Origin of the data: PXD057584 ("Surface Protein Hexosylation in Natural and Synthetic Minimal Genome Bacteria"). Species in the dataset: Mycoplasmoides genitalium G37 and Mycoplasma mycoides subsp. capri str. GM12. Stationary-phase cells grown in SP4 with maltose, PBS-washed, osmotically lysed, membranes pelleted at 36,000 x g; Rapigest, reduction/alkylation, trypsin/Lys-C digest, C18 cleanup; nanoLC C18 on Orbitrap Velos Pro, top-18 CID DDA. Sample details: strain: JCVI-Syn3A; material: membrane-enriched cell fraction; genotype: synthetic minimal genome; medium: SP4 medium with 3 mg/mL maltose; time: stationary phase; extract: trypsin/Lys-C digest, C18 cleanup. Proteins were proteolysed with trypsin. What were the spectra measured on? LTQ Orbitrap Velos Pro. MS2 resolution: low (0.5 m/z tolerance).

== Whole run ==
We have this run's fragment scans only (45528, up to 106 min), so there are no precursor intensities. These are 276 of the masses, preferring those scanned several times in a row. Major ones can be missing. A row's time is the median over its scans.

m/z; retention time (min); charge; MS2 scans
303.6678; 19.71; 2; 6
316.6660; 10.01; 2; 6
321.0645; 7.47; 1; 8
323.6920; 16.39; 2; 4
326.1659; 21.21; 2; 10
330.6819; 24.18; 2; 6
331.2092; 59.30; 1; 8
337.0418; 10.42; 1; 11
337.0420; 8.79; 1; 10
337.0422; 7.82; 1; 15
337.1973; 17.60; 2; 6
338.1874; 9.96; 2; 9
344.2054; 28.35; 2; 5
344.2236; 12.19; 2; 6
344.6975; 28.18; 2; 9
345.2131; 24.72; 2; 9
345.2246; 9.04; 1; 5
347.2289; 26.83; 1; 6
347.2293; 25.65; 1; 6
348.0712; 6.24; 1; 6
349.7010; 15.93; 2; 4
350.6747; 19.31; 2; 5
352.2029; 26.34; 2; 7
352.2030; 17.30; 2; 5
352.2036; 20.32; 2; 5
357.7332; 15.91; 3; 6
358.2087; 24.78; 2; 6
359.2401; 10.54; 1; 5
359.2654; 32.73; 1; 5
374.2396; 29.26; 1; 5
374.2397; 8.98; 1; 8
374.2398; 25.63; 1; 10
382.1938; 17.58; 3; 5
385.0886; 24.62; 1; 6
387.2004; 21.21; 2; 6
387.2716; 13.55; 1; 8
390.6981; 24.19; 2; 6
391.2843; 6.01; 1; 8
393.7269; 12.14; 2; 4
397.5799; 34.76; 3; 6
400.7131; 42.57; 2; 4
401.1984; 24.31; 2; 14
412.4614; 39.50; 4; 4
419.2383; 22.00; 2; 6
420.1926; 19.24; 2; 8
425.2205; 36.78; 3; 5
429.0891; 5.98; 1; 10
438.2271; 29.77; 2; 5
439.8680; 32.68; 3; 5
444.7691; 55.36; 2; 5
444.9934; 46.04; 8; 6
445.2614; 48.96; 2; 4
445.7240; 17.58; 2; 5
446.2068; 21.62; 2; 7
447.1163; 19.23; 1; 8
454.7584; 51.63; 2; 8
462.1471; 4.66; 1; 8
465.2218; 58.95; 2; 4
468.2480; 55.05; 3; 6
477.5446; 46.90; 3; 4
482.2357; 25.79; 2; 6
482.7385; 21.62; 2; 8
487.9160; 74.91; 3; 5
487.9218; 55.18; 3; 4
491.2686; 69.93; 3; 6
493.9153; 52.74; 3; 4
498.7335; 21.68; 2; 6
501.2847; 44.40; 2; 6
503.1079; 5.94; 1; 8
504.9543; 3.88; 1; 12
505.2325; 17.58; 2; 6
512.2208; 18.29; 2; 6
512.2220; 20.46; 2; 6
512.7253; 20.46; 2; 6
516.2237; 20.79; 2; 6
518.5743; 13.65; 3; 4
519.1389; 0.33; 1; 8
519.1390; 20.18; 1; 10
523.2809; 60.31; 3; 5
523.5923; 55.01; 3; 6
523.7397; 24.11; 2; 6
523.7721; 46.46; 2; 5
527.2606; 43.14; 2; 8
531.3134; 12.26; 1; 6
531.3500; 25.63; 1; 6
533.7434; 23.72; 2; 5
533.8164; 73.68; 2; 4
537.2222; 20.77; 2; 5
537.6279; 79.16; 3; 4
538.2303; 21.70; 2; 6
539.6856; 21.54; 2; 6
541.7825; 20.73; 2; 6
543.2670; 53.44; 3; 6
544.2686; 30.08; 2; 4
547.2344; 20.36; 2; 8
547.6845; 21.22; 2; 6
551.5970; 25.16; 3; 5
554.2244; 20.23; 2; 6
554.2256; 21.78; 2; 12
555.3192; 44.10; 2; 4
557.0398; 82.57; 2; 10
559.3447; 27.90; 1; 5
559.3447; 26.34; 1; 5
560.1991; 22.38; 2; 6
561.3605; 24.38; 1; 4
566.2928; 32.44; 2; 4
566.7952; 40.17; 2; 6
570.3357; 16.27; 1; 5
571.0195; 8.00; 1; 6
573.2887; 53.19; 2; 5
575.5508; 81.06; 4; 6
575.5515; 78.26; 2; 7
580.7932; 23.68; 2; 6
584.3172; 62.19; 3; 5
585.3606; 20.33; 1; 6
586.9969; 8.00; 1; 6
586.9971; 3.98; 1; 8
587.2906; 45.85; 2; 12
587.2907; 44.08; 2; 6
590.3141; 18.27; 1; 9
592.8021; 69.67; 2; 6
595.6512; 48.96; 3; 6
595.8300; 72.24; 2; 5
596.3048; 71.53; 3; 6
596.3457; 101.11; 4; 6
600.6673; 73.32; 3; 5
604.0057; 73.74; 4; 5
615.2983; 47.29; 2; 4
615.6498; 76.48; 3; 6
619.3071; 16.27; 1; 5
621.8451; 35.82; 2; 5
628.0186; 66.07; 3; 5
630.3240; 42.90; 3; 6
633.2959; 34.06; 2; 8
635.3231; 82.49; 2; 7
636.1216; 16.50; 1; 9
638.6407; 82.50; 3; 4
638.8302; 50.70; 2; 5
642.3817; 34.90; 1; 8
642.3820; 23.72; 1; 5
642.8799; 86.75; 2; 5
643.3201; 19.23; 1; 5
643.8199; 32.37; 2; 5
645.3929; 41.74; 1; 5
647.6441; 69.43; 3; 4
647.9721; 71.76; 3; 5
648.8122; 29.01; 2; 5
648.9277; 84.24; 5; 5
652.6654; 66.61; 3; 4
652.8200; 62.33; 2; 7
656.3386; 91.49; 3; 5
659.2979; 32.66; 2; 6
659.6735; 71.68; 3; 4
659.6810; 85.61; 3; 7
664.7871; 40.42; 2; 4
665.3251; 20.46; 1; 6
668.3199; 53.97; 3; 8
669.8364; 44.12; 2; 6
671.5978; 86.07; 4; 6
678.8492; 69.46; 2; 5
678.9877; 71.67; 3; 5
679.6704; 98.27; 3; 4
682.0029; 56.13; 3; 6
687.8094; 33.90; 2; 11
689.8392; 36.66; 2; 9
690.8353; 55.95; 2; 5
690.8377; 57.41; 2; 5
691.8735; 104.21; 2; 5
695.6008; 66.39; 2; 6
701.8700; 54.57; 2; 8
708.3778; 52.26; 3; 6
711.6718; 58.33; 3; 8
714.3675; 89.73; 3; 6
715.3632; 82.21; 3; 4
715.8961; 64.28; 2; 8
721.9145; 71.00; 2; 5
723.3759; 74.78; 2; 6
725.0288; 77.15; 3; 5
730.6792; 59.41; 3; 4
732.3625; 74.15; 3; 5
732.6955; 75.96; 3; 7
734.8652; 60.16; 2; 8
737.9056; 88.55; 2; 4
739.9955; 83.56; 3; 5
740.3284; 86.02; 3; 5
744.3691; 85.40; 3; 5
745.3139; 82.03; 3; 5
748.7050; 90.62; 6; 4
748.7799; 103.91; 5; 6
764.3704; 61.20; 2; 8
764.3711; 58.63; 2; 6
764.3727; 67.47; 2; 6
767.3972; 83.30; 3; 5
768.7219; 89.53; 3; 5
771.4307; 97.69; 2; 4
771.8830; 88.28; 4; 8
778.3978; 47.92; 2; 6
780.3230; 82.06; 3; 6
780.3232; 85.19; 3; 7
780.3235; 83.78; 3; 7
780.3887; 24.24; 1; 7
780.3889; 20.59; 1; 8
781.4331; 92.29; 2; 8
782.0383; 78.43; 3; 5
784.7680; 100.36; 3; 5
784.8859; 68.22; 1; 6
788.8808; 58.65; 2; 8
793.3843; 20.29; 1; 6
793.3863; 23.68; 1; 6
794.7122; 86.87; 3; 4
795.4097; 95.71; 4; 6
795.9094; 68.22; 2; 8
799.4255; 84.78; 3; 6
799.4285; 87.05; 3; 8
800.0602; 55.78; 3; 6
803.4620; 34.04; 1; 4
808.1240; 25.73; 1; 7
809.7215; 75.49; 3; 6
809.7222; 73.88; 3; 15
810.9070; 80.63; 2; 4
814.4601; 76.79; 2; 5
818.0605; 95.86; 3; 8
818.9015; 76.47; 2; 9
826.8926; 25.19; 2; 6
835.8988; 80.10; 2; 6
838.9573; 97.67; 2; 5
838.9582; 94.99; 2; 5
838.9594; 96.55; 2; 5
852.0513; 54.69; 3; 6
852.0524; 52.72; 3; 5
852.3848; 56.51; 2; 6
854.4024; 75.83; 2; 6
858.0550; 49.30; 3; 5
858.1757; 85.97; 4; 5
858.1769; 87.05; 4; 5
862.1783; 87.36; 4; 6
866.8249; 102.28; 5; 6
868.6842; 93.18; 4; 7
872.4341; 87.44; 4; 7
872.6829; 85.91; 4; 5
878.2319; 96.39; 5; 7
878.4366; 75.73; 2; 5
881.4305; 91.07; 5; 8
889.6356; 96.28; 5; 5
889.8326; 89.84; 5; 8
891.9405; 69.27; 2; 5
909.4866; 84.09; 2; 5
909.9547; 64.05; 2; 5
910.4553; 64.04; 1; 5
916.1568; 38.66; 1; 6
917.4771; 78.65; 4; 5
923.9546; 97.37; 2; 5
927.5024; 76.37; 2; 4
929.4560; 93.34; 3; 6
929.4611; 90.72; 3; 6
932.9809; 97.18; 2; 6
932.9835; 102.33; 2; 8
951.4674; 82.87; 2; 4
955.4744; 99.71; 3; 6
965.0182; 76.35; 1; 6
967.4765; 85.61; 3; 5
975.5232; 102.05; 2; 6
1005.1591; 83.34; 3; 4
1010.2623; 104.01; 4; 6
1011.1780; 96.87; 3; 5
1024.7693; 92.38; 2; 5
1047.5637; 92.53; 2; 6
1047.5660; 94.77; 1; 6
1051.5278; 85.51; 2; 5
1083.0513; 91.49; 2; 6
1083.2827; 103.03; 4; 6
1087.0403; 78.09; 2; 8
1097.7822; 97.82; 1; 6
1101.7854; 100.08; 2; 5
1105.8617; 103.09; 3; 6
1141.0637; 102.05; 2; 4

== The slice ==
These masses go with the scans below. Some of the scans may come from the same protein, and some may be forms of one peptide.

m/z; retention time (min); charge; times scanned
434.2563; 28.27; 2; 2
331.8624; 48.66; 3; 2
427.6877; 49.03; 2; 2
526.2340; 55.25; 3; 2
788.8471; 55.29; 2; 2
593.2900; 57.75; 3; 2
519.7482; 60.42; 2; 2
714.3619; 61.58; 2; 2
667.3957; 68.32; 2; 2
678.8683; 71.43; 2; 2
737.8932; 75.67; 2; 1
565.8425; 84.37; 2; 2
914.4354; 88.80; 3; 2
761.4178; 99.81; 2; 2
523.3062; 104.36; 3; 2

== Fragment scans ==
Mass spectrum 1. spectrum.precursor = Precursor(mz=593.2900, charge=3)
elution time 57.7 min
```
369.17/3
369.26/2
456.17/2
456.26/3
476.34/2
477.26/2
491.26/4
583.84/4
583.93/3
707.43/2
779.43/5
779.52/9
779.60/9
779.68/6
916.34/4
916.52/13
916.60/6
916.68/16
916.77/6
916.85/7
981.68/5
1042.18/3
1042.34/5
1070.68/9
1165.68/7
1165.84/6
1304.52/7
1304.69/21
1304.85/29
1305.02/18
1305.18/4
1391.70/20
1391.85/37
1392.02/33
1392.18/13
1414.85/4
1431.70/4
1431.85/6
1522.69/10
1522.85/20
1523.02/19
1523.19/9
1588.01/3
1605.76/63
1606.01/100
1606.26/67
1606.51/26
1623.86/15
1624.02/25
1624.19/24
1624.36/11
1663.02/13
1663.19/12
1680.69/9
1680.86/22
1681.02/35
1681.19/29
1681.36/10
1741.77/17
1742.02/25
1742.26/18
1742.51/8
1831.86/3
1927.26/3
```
Ion assignments: 779.52 y7, 916.68 y8, 1304.85 y11, 1391.85 y12, 1522.85 y13, 1624.02 y14, 1681.02 y15, 1431.85 b13, 476.34 y4-H2O, 1663.02 y15-H2O, 369.26 b4-H2O, 456.26 b5-H2O, 981.68 b9-H2O, 1414.85 b13-NH3, 707.43 b13-H2O 2+
Candidates:
1. PGTMSPYQHGEVFVTK - near certain, 99%
From: CTP synthase (pyrG, Q6MUA3, Mycoplasma mycoides)

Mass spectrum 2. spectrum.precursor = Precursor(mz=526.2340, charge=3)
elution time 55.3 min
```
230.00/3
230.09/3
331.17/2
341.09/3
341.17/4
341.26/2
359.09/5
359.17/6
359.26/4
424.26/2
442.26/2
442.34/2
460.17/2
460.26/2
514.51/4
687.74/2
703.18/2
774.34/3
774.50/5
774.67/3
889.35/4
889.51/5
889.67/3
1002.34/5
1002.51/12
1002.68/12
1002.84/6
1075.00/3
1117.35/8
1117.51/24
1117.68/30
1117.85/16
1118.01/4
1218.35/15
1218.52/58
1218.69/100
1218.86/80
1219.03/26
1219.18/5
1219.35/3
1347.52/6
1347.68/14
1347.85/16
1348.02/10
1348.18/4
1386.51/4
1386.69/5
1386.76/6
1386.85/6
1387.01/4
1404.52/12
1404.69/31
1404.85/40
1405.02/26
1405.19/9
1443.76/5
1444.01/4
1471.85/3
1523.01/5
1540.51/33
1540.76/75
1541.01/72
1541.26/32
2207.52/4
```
Ion assignments: 774.50 y6, 889.51 y7, 1002.68 y8, 1117.68 y9, 1218.69 y10, 1347.85 y11, 1404.85 y12, 703.18 y12 2+, 230.00 b3, 359.17 b4, 460.17 b5, 1386.85 y12-H2O, 1443.76 y13-H2O, 341.17 b4-H2O, 442.26 b5-H2O
Candidates:
1. DGGETDLDLGHYER - very likely, 90%
From: CTP synthase (pyrG, Q6MUA3, Mycoplasma mycoides)

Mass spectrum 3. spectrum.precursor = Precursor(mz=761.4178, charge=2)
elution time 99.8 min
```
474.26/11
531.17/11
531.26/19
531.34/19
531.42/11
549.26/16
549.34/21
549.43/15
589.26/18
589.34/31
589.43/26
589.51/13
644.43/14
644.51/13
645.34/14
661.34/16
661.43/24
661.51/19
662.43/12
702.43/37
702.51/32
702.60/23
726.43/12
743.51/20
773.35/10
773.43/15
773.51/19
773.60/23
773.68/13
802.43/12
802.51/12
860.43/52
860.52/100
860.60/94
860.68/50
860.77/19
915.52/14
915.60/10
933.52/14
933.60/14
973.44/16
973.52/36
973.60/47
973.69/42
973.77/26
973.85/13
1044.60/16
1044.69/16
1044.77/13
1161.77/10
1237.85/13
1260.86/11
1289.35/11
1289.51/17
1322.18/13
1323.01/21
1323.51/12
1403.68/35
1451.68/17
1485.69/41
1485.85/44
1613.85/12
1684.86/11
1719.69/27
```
Ion assignments: 474.26 y4, 589.34 y5, 702.43 y6, 773.60 y7, 860.52 y8, 973.60 y9, 1044.60 y10, 661.43 y12 2+, 549.34 b5, 933.52 b9, 1161.77 b11, 1260.86 b12, 531.34 b5-H2O, 644.43 b6-H2O, 802.43 b8-H2O, 915.52 b9-H2O
Candidates:
1. SIYNAISALDIVSR - near certain, 99%
From: Ribonucleoside-diphosphate reductase (TS59_0936, A0AAE2EI24, Mycoplasma mycoides)

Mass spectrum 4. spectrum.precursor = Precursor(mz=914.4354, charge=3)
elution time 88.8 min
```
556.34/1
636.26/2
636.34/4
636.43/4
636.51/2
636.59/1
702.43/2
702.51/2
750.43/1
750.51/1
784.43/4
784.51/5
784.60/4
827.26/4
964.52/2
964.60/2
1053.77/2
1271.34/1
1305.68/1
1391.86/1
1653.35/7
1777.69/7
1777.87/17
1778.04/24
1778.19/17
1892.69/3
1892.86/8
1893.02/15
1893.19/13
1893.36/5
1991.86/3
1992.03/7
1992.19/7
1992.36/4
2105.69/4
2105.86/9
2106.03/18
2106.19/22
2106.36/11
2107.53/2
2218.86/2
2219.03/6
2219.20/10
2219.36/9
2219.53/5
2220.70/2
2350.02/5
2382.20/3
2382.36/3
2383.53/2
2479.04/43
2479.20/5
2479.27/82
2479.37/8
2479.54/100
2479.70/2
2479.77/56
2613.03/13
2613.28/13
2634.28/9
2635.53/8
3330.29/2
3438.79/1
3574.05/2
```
Ion assignments: 1391.86 y12, 1778.04 y16, 1893.02 y17, 1992.19 y18, 2106.19 y19, 2219.20 y20, 2382.36 y21, 2479.54 y22, 827.26 y22 3+, 636.34 b5, 750.51 b6, 964.60 b8, 2383.53 y21 isotope
Candidates:
1. FDPYLNVDPGTMSPYQHGEVFVTK - very likely, 90%
From: CTP synthase (pyrG, Q6MUA3, Mycoplasma mycoides)

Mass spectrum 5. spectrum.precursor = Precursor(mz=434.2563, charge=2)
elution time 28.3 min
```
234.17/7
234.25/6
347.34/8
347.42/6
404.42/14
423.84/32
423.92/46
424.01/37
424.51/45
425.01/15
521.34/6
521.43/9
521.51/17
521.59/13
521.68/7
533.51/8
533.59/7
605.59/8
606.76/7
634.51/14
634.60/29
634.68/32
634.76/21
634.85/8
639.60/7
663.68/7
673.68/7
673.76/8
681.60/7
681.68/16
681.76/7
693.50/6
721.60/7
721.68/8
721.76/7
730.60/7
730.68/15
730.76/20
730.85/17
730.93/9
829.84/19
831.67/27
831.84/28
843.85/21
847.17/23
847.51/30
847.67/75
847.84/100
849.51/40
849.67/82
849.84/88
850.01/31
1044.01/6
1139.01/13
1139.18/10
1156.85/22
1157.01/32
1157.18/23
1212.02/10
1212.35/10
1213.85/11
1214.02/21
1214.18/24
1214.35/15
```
Ion assignments: 234.17 y2, 347.34 y3, 673.76 y6, 730.76 y7, 521.51 b5, 634.68 b6, 721.68 b7, 404.42 b4-H2O
Candidates:
1. HGNIVISK - likely, 65%
From: Uncharacterized protein (TS59_0586, A0AAE2EJ45, Mycoplasma mycoides), if the peptide is right

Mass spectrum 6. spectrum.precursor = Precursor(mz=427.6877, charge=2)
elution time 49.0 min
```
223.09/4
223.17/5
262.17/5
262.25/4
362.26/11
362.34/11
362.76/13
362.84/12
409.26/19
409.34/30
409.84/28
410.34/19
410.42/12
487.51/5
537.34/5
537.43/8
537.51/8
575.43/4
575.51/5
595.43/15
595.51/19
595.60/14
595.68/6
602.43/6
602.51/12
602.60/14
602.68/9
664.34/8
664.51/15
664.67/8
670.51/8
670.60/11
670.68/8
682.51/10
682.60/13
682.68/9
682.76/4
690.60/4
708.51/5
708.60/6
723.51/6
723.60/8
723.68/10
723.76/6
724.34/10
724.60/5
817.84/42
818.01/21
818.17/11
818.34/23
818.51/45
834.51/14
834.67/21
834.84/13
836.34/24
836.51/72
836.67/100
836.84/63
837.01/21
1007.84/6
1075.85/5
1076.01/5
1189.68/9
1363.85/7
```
Ion assignments: 262.17 y2, 409.34 y3, 595.51 y4, 682.60 y5, 708.60 b6, 664.51 y5-H2O, 575.51 b5-H2O, 690.60 b6-H2O
Candidates:
1. DGSWFDK - very likely, 85%
From: Ribonucleoside-diphosphate reductase (TS59_0936, A0AAE2EI24, Mycoplasma mycoides)

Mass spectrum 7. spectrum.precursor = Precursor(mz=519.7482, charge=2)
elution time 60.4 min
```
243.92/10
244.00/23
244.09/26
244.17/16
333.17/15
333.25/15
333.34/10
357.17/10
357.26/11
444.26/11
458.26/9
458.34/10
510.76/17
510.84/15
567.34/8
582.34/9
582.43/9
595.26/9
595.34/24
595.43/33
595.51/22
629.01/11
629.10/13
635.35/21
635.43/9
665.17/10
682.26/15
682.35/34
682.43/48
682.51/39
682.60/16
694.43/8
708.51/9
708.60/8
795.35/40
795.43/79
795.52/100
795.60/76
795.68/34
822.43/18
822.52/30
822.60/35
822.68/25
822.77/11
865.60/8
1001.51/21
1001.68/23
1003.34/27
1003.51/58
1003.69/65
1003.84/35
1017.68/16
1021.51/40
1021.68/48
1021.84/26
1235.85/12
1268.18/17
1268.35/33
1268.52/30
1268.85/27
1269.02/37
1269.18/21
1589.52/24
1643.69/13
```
Ion assignments: 333.25 y2, 567.34 y4, 682.43 y5, 795.52 y6, 244.09 b2, 357.26 b3, 510.76 parent-H2O 2+
Candidates:
1. DQLDAYWK - toss-up, 40%
From: Uncharacterized protein (TS59_0586, A0AAE2EJ45, Mycoplasma mycoides), if the peptide is right

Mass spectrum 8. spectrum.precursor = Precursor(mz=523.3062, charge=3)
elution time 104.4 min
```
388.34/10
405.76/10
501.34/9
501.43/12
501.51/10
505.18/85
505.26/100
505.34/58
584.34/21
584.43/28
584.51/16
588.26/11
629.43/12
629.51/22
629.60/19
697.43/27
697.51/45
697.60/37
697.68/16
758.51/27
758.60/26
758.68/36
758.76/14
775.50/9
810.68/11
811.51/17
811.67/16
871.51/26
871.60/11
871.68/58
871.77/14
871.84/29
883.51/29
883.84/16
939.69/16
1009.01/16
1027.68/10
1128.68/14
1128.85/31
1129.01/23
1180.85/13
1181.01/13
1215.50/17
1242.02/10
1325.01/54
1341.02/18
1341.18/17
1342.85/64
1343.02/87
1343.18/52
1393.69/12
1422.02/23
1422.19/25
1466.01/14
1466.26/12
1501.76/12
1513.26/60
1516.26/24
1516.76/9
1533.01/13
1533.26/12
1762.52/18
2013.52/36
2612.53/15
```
Ion assignments: 388.34 y3, 501.43 y4, 629.51 y5, 758.68 y6, 871.68 y7, 1341.02 y11, 584.43 b5, 697.51 b6, 810.68 b7, 405.76 b7 2+, 939.69 b8, 1181.01 b10, 1422.19 b12
Candidates:
1. NLQDIIIEQLQLK - very likely, 90%
From: CTP synthase (pyrG, Q6MUA3, Mycoplasma mycoides)

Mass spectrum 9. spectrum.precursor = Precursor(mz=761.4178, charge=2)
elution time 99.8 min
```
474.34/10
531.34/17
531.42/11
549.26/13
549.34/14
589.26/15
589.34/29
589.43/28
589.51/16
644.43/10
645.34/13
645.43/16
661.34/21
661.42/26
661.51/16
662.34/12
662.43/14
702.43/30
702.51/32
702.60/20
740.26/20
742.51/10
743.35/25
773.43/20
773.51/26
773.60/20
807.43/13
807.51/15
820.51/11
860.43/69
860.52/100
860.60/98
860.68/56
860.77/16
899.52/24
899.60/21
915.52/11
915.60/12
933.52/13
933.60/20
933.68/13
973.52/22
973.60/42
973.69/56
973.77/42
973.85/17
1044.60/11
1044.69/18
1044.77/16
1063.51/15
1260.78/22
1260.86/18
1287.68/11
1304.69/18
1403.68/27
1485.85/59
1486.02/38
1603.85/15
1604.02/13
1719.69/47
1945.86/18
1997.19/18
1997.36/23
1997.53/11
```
The same precursor as scan 3 and at about the same time. The peaks in common include scan 3's y4, y5, y6, y7, y8, y9, y10 and y12 2+.
Ion assignments: 474.34 y4, 589.34 y5, 702.51 y6, 773.51 y7, 860.52 y8, 973.69 y9, 1044.69 y10, 661.42 y12 2+, 549.34 b5, 820.51 b8, 933.60 b9, 1260.78 b12, 1304.69 y12-NH3, 531.34 b5-H2O, 644.43 b6-H2O, 645.43 b6-NH3, 915.60 b9-H2O
Candidates:
1. SIYNAISALDIVSR - near certain, 99%
From: Ribonucleoside-diphosphate reductase (TS59_0936, A0AAE2EI24, Mycoplasma mycoides)

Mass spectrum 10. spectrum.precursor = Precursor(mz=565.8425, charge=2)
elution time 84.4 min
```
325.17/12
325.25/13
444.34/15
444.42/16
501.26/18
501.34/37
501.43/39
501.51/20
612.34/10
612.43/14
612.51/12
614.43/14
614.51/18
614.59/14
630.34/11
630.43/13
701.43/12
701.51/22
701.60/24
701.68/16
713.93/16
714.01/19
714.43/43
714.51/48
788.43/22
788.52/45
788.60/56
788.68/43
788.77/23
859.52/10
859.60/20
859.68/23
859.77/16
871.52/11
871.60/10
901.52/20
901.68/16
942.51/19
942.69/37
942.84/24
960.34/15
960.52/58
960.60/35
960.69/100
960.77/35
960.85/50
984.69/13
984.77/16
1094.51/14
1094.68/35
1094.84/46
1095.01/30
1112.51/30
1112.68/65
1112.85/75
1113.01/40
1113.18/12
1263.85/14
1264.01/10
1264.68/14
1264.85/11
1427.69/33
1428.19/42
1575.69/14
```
Ion assignments: 444.42 y4, 501.43 y5, 614.51 y6, 701.60 y7, 788.60 y8, 859.68 y9, 960.69 y10, 630.43 b7, 871.52 b10, 984.77 b11, 325.25 b4-H2O, 612.43 b7-H2O
Candidates:
1. GITASSIGALLK - very likely, 90%
From: CTP synthase (pyrG, Q6MUA3, Mycoplasma mycoides)

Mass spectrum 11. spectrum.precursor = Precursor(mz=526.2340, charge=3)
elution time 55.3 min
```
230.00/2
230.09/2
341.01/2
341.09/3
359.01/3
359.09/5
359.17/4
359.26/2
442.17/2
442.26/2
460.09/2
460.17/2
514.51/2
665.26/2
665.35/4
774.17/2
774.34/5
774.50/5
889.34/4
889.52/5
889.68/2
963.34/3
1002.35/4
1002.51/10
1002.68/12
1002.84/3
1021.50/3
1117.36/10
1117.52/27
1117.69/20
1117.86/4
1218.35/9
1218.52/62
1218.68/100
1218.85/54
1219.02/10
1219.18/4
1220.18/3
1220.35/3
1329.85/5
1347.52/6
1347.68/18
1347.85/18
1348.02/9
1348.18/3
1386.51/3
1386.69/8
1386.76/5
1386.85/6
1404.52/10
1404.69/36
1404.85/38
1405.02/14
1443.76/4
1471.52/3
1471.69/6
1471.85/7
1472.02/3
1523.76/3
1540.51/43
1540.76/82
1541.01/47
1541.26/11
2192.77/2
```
The same precursor as scan 2 and at about the same time. Shared peaks include that scan's b5, y6, y7, y8, y9, y10, y11 and y12.
Ion assignments: 774.34 y6, 889.52 y7, 1002.68 y8, 1117.52 y9, 1218.68 y10, 1347.85 y11, 1404.85 y12, 230.00 b3, 359.09 b4, 460.17 b5, 665.35 y11-H2O 2+, 1386.69 y12-H2O, 1443.76 y13-H2O, 341.09 b4-H2O, 442.26 b5-H2O
Candidates:
1. DGGETDLDLGHYER - near certain, 99%
From: CTP synthase (pyrG, Q6MUA3, Mycoplasma mycoides)

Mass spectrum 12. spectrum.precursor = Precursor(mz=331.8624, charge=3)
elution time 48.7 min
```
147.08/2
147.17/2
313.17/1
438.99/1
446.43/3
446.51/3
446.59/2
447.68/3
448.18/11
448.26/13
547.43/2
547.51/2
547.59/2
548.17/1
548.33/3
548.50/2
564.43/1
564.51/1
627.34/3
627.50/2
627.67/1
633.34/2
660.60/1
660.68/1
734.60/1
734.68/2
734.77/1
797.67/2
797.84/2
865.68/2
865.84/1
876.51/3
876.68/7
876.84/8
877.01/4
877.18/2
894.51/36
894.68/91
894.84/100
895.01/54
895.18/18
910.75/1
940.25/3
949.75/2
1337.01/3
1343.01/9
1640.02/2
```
Ion assignments: 446.51 y4, 547.51 y5, 660.60 y6, 797.67 y7, 894.84 y8, 448.18 y8 2+, 548.33 b5, 734.68 b7, 876.68 y8-H2O
Candidates:
1. VPHITDAIK - very likely, 90%
From: CTP synthase (pyrG, Q6MUA3, Mycoplasma mycoides)

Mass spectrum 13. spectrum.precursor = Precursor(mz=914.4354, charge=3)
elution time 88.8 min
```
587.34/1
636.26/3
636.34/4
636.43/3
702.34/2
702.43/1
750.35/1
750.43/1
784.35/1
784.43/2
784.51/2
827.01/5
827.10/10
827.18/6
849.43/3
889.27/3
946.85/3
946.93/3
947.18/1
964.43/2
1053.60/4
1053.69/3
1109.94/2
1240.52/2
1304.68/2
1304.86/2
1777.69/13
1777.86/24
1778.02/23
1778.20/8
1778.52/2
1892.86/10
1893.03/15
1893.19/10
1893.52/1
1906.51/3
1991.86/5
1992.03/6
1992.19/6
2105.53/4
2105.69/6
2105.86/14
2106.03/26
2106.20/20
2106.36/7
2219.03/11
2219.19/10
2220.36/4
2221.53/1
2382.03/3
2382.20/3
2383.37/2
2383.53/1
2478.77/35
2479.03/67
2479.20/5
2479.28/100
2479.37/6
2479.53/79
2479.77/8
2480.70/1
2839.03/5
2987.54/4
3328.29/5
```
Same precursor as scan 4 and at about the same time. The peaks in common include scan 4's y16, y17, y18, y19, y20, y21, y22 and y22 3+.
Ion assignments: 1304.86 y11, 1777.86 y16, 1893.03 y17, 946.85 y17 2+, 1992.03 y18, 2106.03 y19, 1053.60 y19 2+, 2219.03 y20, 2382.20 y21, 2479.28 y22, 1240.52 y22 2+, 827.10 y22 3+, 636.34 b5, 750.35 b6, 964.43 b8, 2383.37 y21 isotope
Candidates:
1. FDPYLNVDPGTMSPYQHGEVFVTK - very likely, 90%
From: CTP synthase (pyrG, Q6MUA3, Mycoplasma mycoides)

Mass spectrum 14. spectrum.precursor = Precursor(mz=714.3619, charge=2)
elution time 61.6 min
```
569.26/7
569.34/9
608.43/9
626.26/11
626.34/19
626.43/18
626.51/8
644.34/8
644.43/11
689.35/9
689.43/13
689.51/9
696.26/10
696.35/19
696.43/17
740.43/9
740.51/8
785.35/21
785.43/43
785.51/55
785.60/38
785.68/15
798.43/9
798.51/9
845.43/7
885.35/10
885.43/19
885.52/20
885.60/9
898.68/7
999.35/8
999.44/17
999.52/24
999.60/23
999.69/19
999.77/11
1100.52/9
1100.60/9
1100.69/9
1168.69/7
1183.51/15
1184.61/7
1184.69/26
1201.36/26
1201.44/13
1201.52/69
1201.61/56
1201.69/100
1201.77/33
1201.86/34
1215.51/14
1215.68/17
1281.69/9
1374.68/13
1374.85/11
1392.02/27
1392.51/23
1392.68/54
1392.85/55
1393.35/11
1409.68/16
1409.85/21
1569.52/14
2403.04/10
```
Ion assignments: 569.34 y4, 798.43 y6, 885.52 y7, 999.52 y8, 1100.52 y9, 1201.69 y10, 1281.69 b11, 1184.69 y10-NH3
Candidates:
1. IITTNSNDQFFK - very likely, 90%
From: Uncharacterized protein (TS59_0586, A0AAE2EJ45, Mycoplasma mycoides)

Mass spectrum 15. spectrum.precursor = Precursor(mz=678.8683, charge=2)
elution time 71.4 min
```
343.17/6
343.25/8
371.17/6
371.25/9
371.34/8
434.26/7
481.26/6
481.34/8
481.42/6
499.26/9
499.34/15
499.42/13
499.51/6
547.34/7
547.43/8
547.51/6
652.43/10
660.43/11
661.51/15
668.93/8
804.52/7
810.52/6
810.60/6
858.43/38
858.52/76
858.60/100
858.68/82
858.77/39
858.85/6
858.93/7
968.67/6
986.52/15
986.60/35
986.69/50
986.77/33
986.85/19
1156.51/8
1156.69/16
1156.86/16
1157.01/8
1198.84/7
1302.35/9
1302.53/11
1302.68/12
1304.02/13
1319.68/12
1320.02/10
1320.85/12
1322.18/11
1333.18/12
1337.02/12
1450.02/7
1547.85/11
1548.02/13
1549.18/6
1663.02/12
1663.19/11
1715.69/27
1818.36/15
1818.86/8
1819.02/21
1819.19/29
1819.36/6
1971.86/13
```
Ion assignments: 434.26 y3, 547.43 y4, 858.60 y7, 986.69 y8, 1156.69 y10, 371.25 b4, 499.34 b5, 810.52 b8, 968.67 y8-H2O, 481.34 b5-H2O, 343.25 a4
Candidates:
1. SLGIQPDVIVC(cam)R - likely, 80%
From: CTP synthase (pyrG, Q6MUA3, Mycoplasma mycoides), if the peptide is right

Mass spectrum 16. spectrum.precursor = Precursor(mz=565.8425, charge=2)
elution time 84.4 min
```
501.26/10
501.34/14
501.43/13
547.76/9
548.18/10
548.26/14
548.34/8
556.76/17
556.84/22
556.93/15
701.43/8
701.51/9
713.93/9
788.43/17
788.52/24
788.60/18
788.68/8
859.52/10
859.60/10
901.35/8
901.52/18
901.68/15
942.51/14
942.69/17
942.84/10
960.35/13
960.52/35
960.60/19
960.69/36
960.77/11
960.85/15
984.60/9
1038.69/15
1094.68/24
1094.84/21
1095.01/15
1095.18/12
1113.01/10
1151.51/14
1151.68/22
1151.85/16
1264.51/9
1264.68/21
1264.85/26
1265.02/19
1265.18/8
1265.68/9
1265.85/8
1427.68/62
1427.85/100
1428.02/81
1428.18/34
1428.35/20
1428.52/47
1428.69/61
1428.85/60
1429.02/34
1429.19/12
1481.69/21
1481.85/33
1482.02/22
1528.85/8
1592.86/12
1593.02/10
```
Same precursor as scan 10 and at about the same time. The peaks in common include that scan's b11, y5, y7, y8, y9 and y10.
Ion assignments: 501.34 y5, 701.51 y7, 788.52 y8, 859.52 y9, 960.69 y10, 984.60 b11, 942.69 y10-H2O, 556.84 parent-H2O 2+
Candidates:
1. GITASSIGALLK - very likely, 90%
From: CTP synthase (pyrG, Q6MUA3, Mycoplasma mycoides)

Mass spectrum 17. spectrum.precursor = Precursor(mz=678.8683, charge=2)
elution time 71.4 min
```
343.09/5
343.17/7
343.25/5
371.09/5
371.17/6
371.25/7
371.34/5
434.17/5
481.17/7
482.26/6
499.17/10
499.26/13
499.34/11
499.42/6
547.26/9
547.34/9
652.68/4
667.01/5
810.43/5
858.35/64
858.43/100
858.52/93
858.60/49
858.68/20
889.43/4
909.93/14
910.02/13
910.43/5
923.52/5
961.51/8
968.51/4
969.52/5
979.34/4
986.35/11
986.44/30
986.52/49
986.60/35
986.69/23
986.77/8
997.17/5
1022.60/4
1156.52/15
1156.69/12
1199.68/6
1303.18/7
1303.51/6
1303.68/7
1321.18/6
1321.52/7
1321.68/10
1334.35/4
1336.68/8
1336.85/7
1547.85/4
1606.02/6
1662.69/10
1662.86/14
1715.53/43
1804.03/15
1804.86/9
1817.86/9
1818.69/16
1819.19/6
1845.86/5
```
Ion assignments: 434.17 y3, 547.26 y4, 858.43 y7, 986.52 y8, 1156.52 y10, 371.25 b4, 499.26 b5, 810.43 b8, 923.52 b9, 1022.60 b10, 968.51 y8-H2O, 969.52 y8-NH3, 481.17 b5-H2O, 343.17 a4
Candidates:
1. SLGIQPDVIVC(cam)R - near certain, 99%
From: CTP synthase (pyrG, Q6MUA3, Mycoplasma mycoides)

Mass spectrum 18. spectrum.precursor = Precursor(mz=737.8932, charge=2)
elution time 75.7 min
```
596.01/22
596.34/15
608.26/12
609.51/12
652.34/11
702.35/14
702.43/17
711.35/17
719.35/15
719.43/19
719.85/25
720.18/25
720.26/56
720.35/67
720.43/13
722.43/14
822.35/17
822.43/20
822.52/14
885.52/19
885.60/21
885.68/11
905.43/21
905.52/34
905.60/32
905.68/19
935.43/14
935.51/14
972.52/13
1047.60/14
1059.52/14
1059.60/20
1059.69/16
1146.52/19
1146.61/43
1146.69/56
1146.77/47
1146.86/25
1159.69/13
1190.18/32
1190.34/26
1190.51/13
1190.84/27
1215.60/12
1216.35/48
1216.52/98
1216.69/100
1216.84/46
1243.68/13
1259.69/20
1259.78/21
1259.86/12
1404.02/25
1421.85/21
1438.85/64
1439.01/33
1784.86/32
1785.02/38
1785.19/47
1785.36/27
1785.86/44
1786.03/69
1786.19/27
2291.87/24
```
Ion assignments: 722.43 y6, 885.60 y7, 972.52 y8, 1059.60 y9, 1146.69 y10, 1259.78 y11, 1215.60 b11, 822.43 b8-H2O
Candidates:
1. NTLSSSYSYVLIK - very likely, 90%
From: Uncharacterized protein (TS59_0586, A0AAE2EJ45, Mycoplasma mycoides)

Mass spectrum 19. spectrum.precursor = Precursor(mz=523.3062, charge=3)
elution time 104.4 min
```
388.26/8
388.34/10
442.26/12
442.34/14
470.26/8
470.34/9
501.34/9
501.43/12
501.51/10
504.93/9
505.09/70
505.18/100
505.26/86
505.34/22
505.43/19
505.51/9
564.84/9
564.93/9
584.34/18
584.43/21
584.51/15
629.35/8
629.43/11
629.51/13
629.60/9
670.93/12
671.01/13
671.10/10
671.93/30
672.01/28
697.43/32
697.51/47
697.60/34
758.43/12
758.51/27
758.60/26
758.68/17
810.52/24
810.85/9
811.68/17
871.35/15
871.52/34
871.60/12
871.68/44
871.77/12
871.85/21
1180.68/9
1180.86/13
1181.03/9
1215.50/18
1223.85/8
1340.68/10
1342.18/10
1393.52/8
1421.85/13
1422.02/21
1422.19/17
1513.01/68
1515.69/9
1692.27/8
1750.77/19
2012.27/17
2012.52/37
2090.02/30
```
Same precursor as scan 8 and at about the same time. The peaks in common include that scan's b10, b12, y3, y4, y5, y6, y7 and y11.
Ion assignments: 388.34 y3, 501.43 y4, 629.51 y5, 758.51 y6, 871.68 y7, 1340.68 y11, 671.01 y11 2+, 584.43 b5, 697.51 b6, 810.52 b7, 470.34 b8 2+, 1180.86 b10, 1422.02 b12
Candidates:
1. NLQDIIIEQLQLK - very likely, 90%
From: CTP synthase (pyrG, Q6MUA3, Mycoplasma mycoides)

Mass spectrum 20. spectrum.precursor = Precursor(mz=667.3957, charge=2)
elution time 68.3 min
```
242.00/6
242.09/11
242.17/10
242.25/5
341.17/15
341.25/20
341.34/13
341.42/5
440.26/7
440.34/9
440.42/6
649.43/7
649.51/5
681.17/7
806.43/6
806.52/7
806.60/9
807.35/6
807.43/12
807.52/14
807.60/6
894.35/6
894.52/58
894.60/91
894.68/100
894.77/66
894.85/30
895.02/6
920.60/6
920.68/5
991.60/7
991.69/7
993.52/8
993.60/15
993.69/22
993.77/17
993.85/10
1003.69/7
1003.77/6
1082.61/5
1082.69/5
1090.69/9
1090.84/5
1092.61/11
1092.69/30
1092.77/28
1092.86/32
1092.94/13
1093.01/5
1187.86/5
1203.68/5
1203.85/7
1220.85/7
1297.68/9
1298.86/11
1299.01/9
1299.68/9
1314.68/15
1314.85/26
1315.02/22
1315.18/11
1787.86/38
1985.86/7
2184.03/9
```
Ion assignments: 894.68 y8, 993.69 y9, 1092.86 y10, 1220.85 y11, 242.09 b2, 341.25 b3, 440.34 b4, 1003.69 b9, 1187.86 b11, 1203.85 y11-NH3
Candidates:
1. IQVVPHITDAIK - very likely, 85%
From: CTP synthase (pyrG, Q6MUA3, Mycoplasma mycoides)

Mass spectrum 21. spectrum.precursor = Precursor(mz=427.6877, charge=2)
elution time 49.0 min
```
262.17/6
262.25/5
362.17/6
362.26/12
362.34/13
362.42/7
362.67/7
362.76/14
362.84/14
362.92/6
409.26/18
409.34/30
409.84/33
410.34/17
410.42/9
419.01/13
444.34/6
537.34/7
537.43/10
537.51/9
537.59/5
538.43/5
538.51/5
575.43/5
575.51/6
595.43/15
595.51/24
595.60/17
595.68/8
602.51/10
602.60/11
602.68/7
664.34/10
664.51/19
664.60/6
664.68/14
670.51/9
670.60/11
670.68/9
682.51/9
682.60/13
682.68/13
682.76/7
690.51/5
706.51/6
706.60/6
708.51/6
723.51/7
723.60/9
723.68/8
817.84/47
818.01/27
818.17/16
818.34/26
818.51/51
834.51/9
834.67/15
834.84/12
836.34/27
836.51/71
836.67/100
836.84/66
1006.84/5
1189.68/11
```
Same precursor as scan 6 and at about the same time. Recurring here: scan 6's b6, y2, y3, y4 and y5.
Ion assignments: 262.17 y2, 409.34 y3, 595.51 y4, 682.60 y5, 708.51 b6, 664.51 y5-H2O, 575.51 b5-H2O, 690.51 b6-H2O, 419.01 parent-H2O 2+
Candidates:
1. DGSWFDK - very likely, 85%
From: Ribonucleoside-diphosphate reductase (TS59_0936, A0AAE2EI24, Mycoplasma mycoides)

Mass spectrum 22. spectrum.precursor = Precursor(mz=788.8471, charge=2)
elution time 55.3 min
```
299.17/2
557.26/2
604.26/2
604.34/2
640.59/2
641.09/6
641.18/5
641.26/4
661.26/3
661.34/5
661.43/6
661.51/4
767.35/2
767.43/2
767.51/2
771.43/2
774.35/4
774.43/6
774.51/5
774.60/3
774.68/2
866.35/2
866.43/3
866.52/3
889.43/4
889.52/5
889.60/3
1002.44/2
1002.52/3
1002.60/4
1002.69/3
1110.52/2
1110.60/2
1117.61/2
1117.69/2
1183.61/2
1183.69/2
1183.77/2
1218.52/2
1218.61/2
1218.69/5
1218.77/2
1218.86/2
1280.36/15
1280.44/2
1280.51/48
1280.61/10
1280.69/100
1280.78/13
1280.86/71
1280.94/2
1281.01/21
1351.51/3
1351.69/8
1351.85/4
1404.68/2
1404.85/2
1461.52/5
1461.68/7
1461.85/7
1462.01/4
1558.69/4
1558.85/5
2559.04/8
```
The same neutral mass as scan 2, at another charge and at about the same time. The peaks in common include that scan's y6, y7, y8, y9, y10 and y12.
Ion assignments: 604.34 y4, 661.43 y5, 774.43 y6, 889.52 y7, 1002.60 y8, 1117.69 y9, 1218.69 y10, 1404.68 y12, 1461.68 y13, 1110.52 b11, 557.26 b6-H2O
Candidates:
1. DGGETDLDLGHYER - very likely, 90%
From: CTP synthase (pyrG, Q6MUA3, Mycoplasma mycoides)

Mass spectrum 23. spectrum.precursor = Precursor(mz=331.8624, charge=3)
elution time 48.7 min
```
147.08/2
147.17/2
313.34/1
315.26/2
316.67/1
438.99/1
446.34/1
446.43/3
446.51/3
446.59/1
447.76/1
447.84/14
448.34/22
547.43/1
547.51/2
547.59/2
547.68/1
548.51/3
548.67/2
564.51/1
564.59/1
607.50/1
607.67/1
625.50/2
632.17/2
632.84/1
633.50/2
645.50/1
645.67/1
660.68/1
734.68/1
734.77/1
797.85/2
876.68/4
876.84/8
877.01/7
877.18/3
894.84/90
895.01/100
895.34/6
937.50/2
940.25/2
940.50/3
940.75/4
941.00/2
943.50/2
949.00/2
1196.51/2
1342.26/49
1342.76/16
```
Same precursor as scan 12 and at about the same time. The peaks in common include scan 12's b5, y4, y5, y8 and y8 2+.
Ion assignments: 446.51 y4, 547.59 y5, 894.84 y8, 447.84 y8 2+, 548.51 b5, 876.84 y8-H2O
Candidates:
1. VPHITDAIK - near certain, 99%
From: CTP synthase (pyrG, Q6MUA3, Mycoplasma mycoides)

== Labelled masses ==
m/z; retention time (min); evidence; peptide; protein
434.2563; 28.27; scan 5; HGNIVISK (uncertain); Uncharacterized protein (A0AAE2EJ45), if the peptide is right
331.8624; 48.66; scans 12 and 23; VPHITDAIK; pyrG
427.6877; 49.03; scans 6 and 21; DGSWFDK; Ribonucleoside-diphosphate reductase (A0AAE2EI24)
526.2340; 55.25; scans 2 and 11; DGGETDLDLGHYER; pyrG
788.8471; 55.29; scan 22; DGGETDLDLGHYER; pyrG
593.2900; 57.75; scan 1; PGTMSPYQHGEVFVTK; pyrG
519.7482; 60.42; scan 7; DQLDAYWK (only a guess); Uncharacterized protein (A0AAE2EJ45), if the peptide is right
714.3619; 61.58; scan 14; IITTNSNDQFFK; Uncharacterized protein (A0AAE2EJ45)
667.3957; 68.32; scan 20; IQVVPHITDAIK; pyrG
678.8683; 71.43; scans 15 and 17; SLGIQPDVIVC(cam)R; pyrG
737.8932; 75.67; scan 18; NTLSSSYSYVLIK; Uncharacterized protein (A0AAE2EJ45)
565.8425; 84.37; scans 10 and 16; GITASSIGALLK; pyrG
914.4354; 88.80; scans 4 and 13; FDPYLNVDPGTMSPYQHGEVFVTK; pyrG
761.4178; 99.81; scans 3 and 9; SIYNAISALDIVSR; Ribonucleoside-diphosphate reductase (A0AAE2EI24)
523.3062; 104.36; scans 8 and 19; NLQDIIIEQLQLK; pyrG

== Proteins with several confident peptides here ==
- Scans 1, 2, 4, 8, 10, 11, 12, 13, 16, 17, 19, 20, 22 and 23: 8 peptides of CTP synthase (pyrG, Q6MUA3, Mycoplasma mycoides). These scans cover residues 18-29, 40-77, 112-123, 201-212 and 256-268 of its 532 residues. Scan 15 may belong here too.
- Scans 3, 6, 9 and 21: 2 peptides of Ribonucleoside-diphosphate reductase (TS59_0936, A0AAE2EI24, Mycoplasma mycoides). These scans cover residues 437-450 and 532-538 of its 720 residues.
- Scans 14 and 18: 2 peptides of Uncharacterized protein (TS59_0586, A0AAE2EJ45, Mycoplasma mycoides). These scans cover residues 298-309 and 417-429 of its 548 residues. Scans 5 and 7 may belong here too.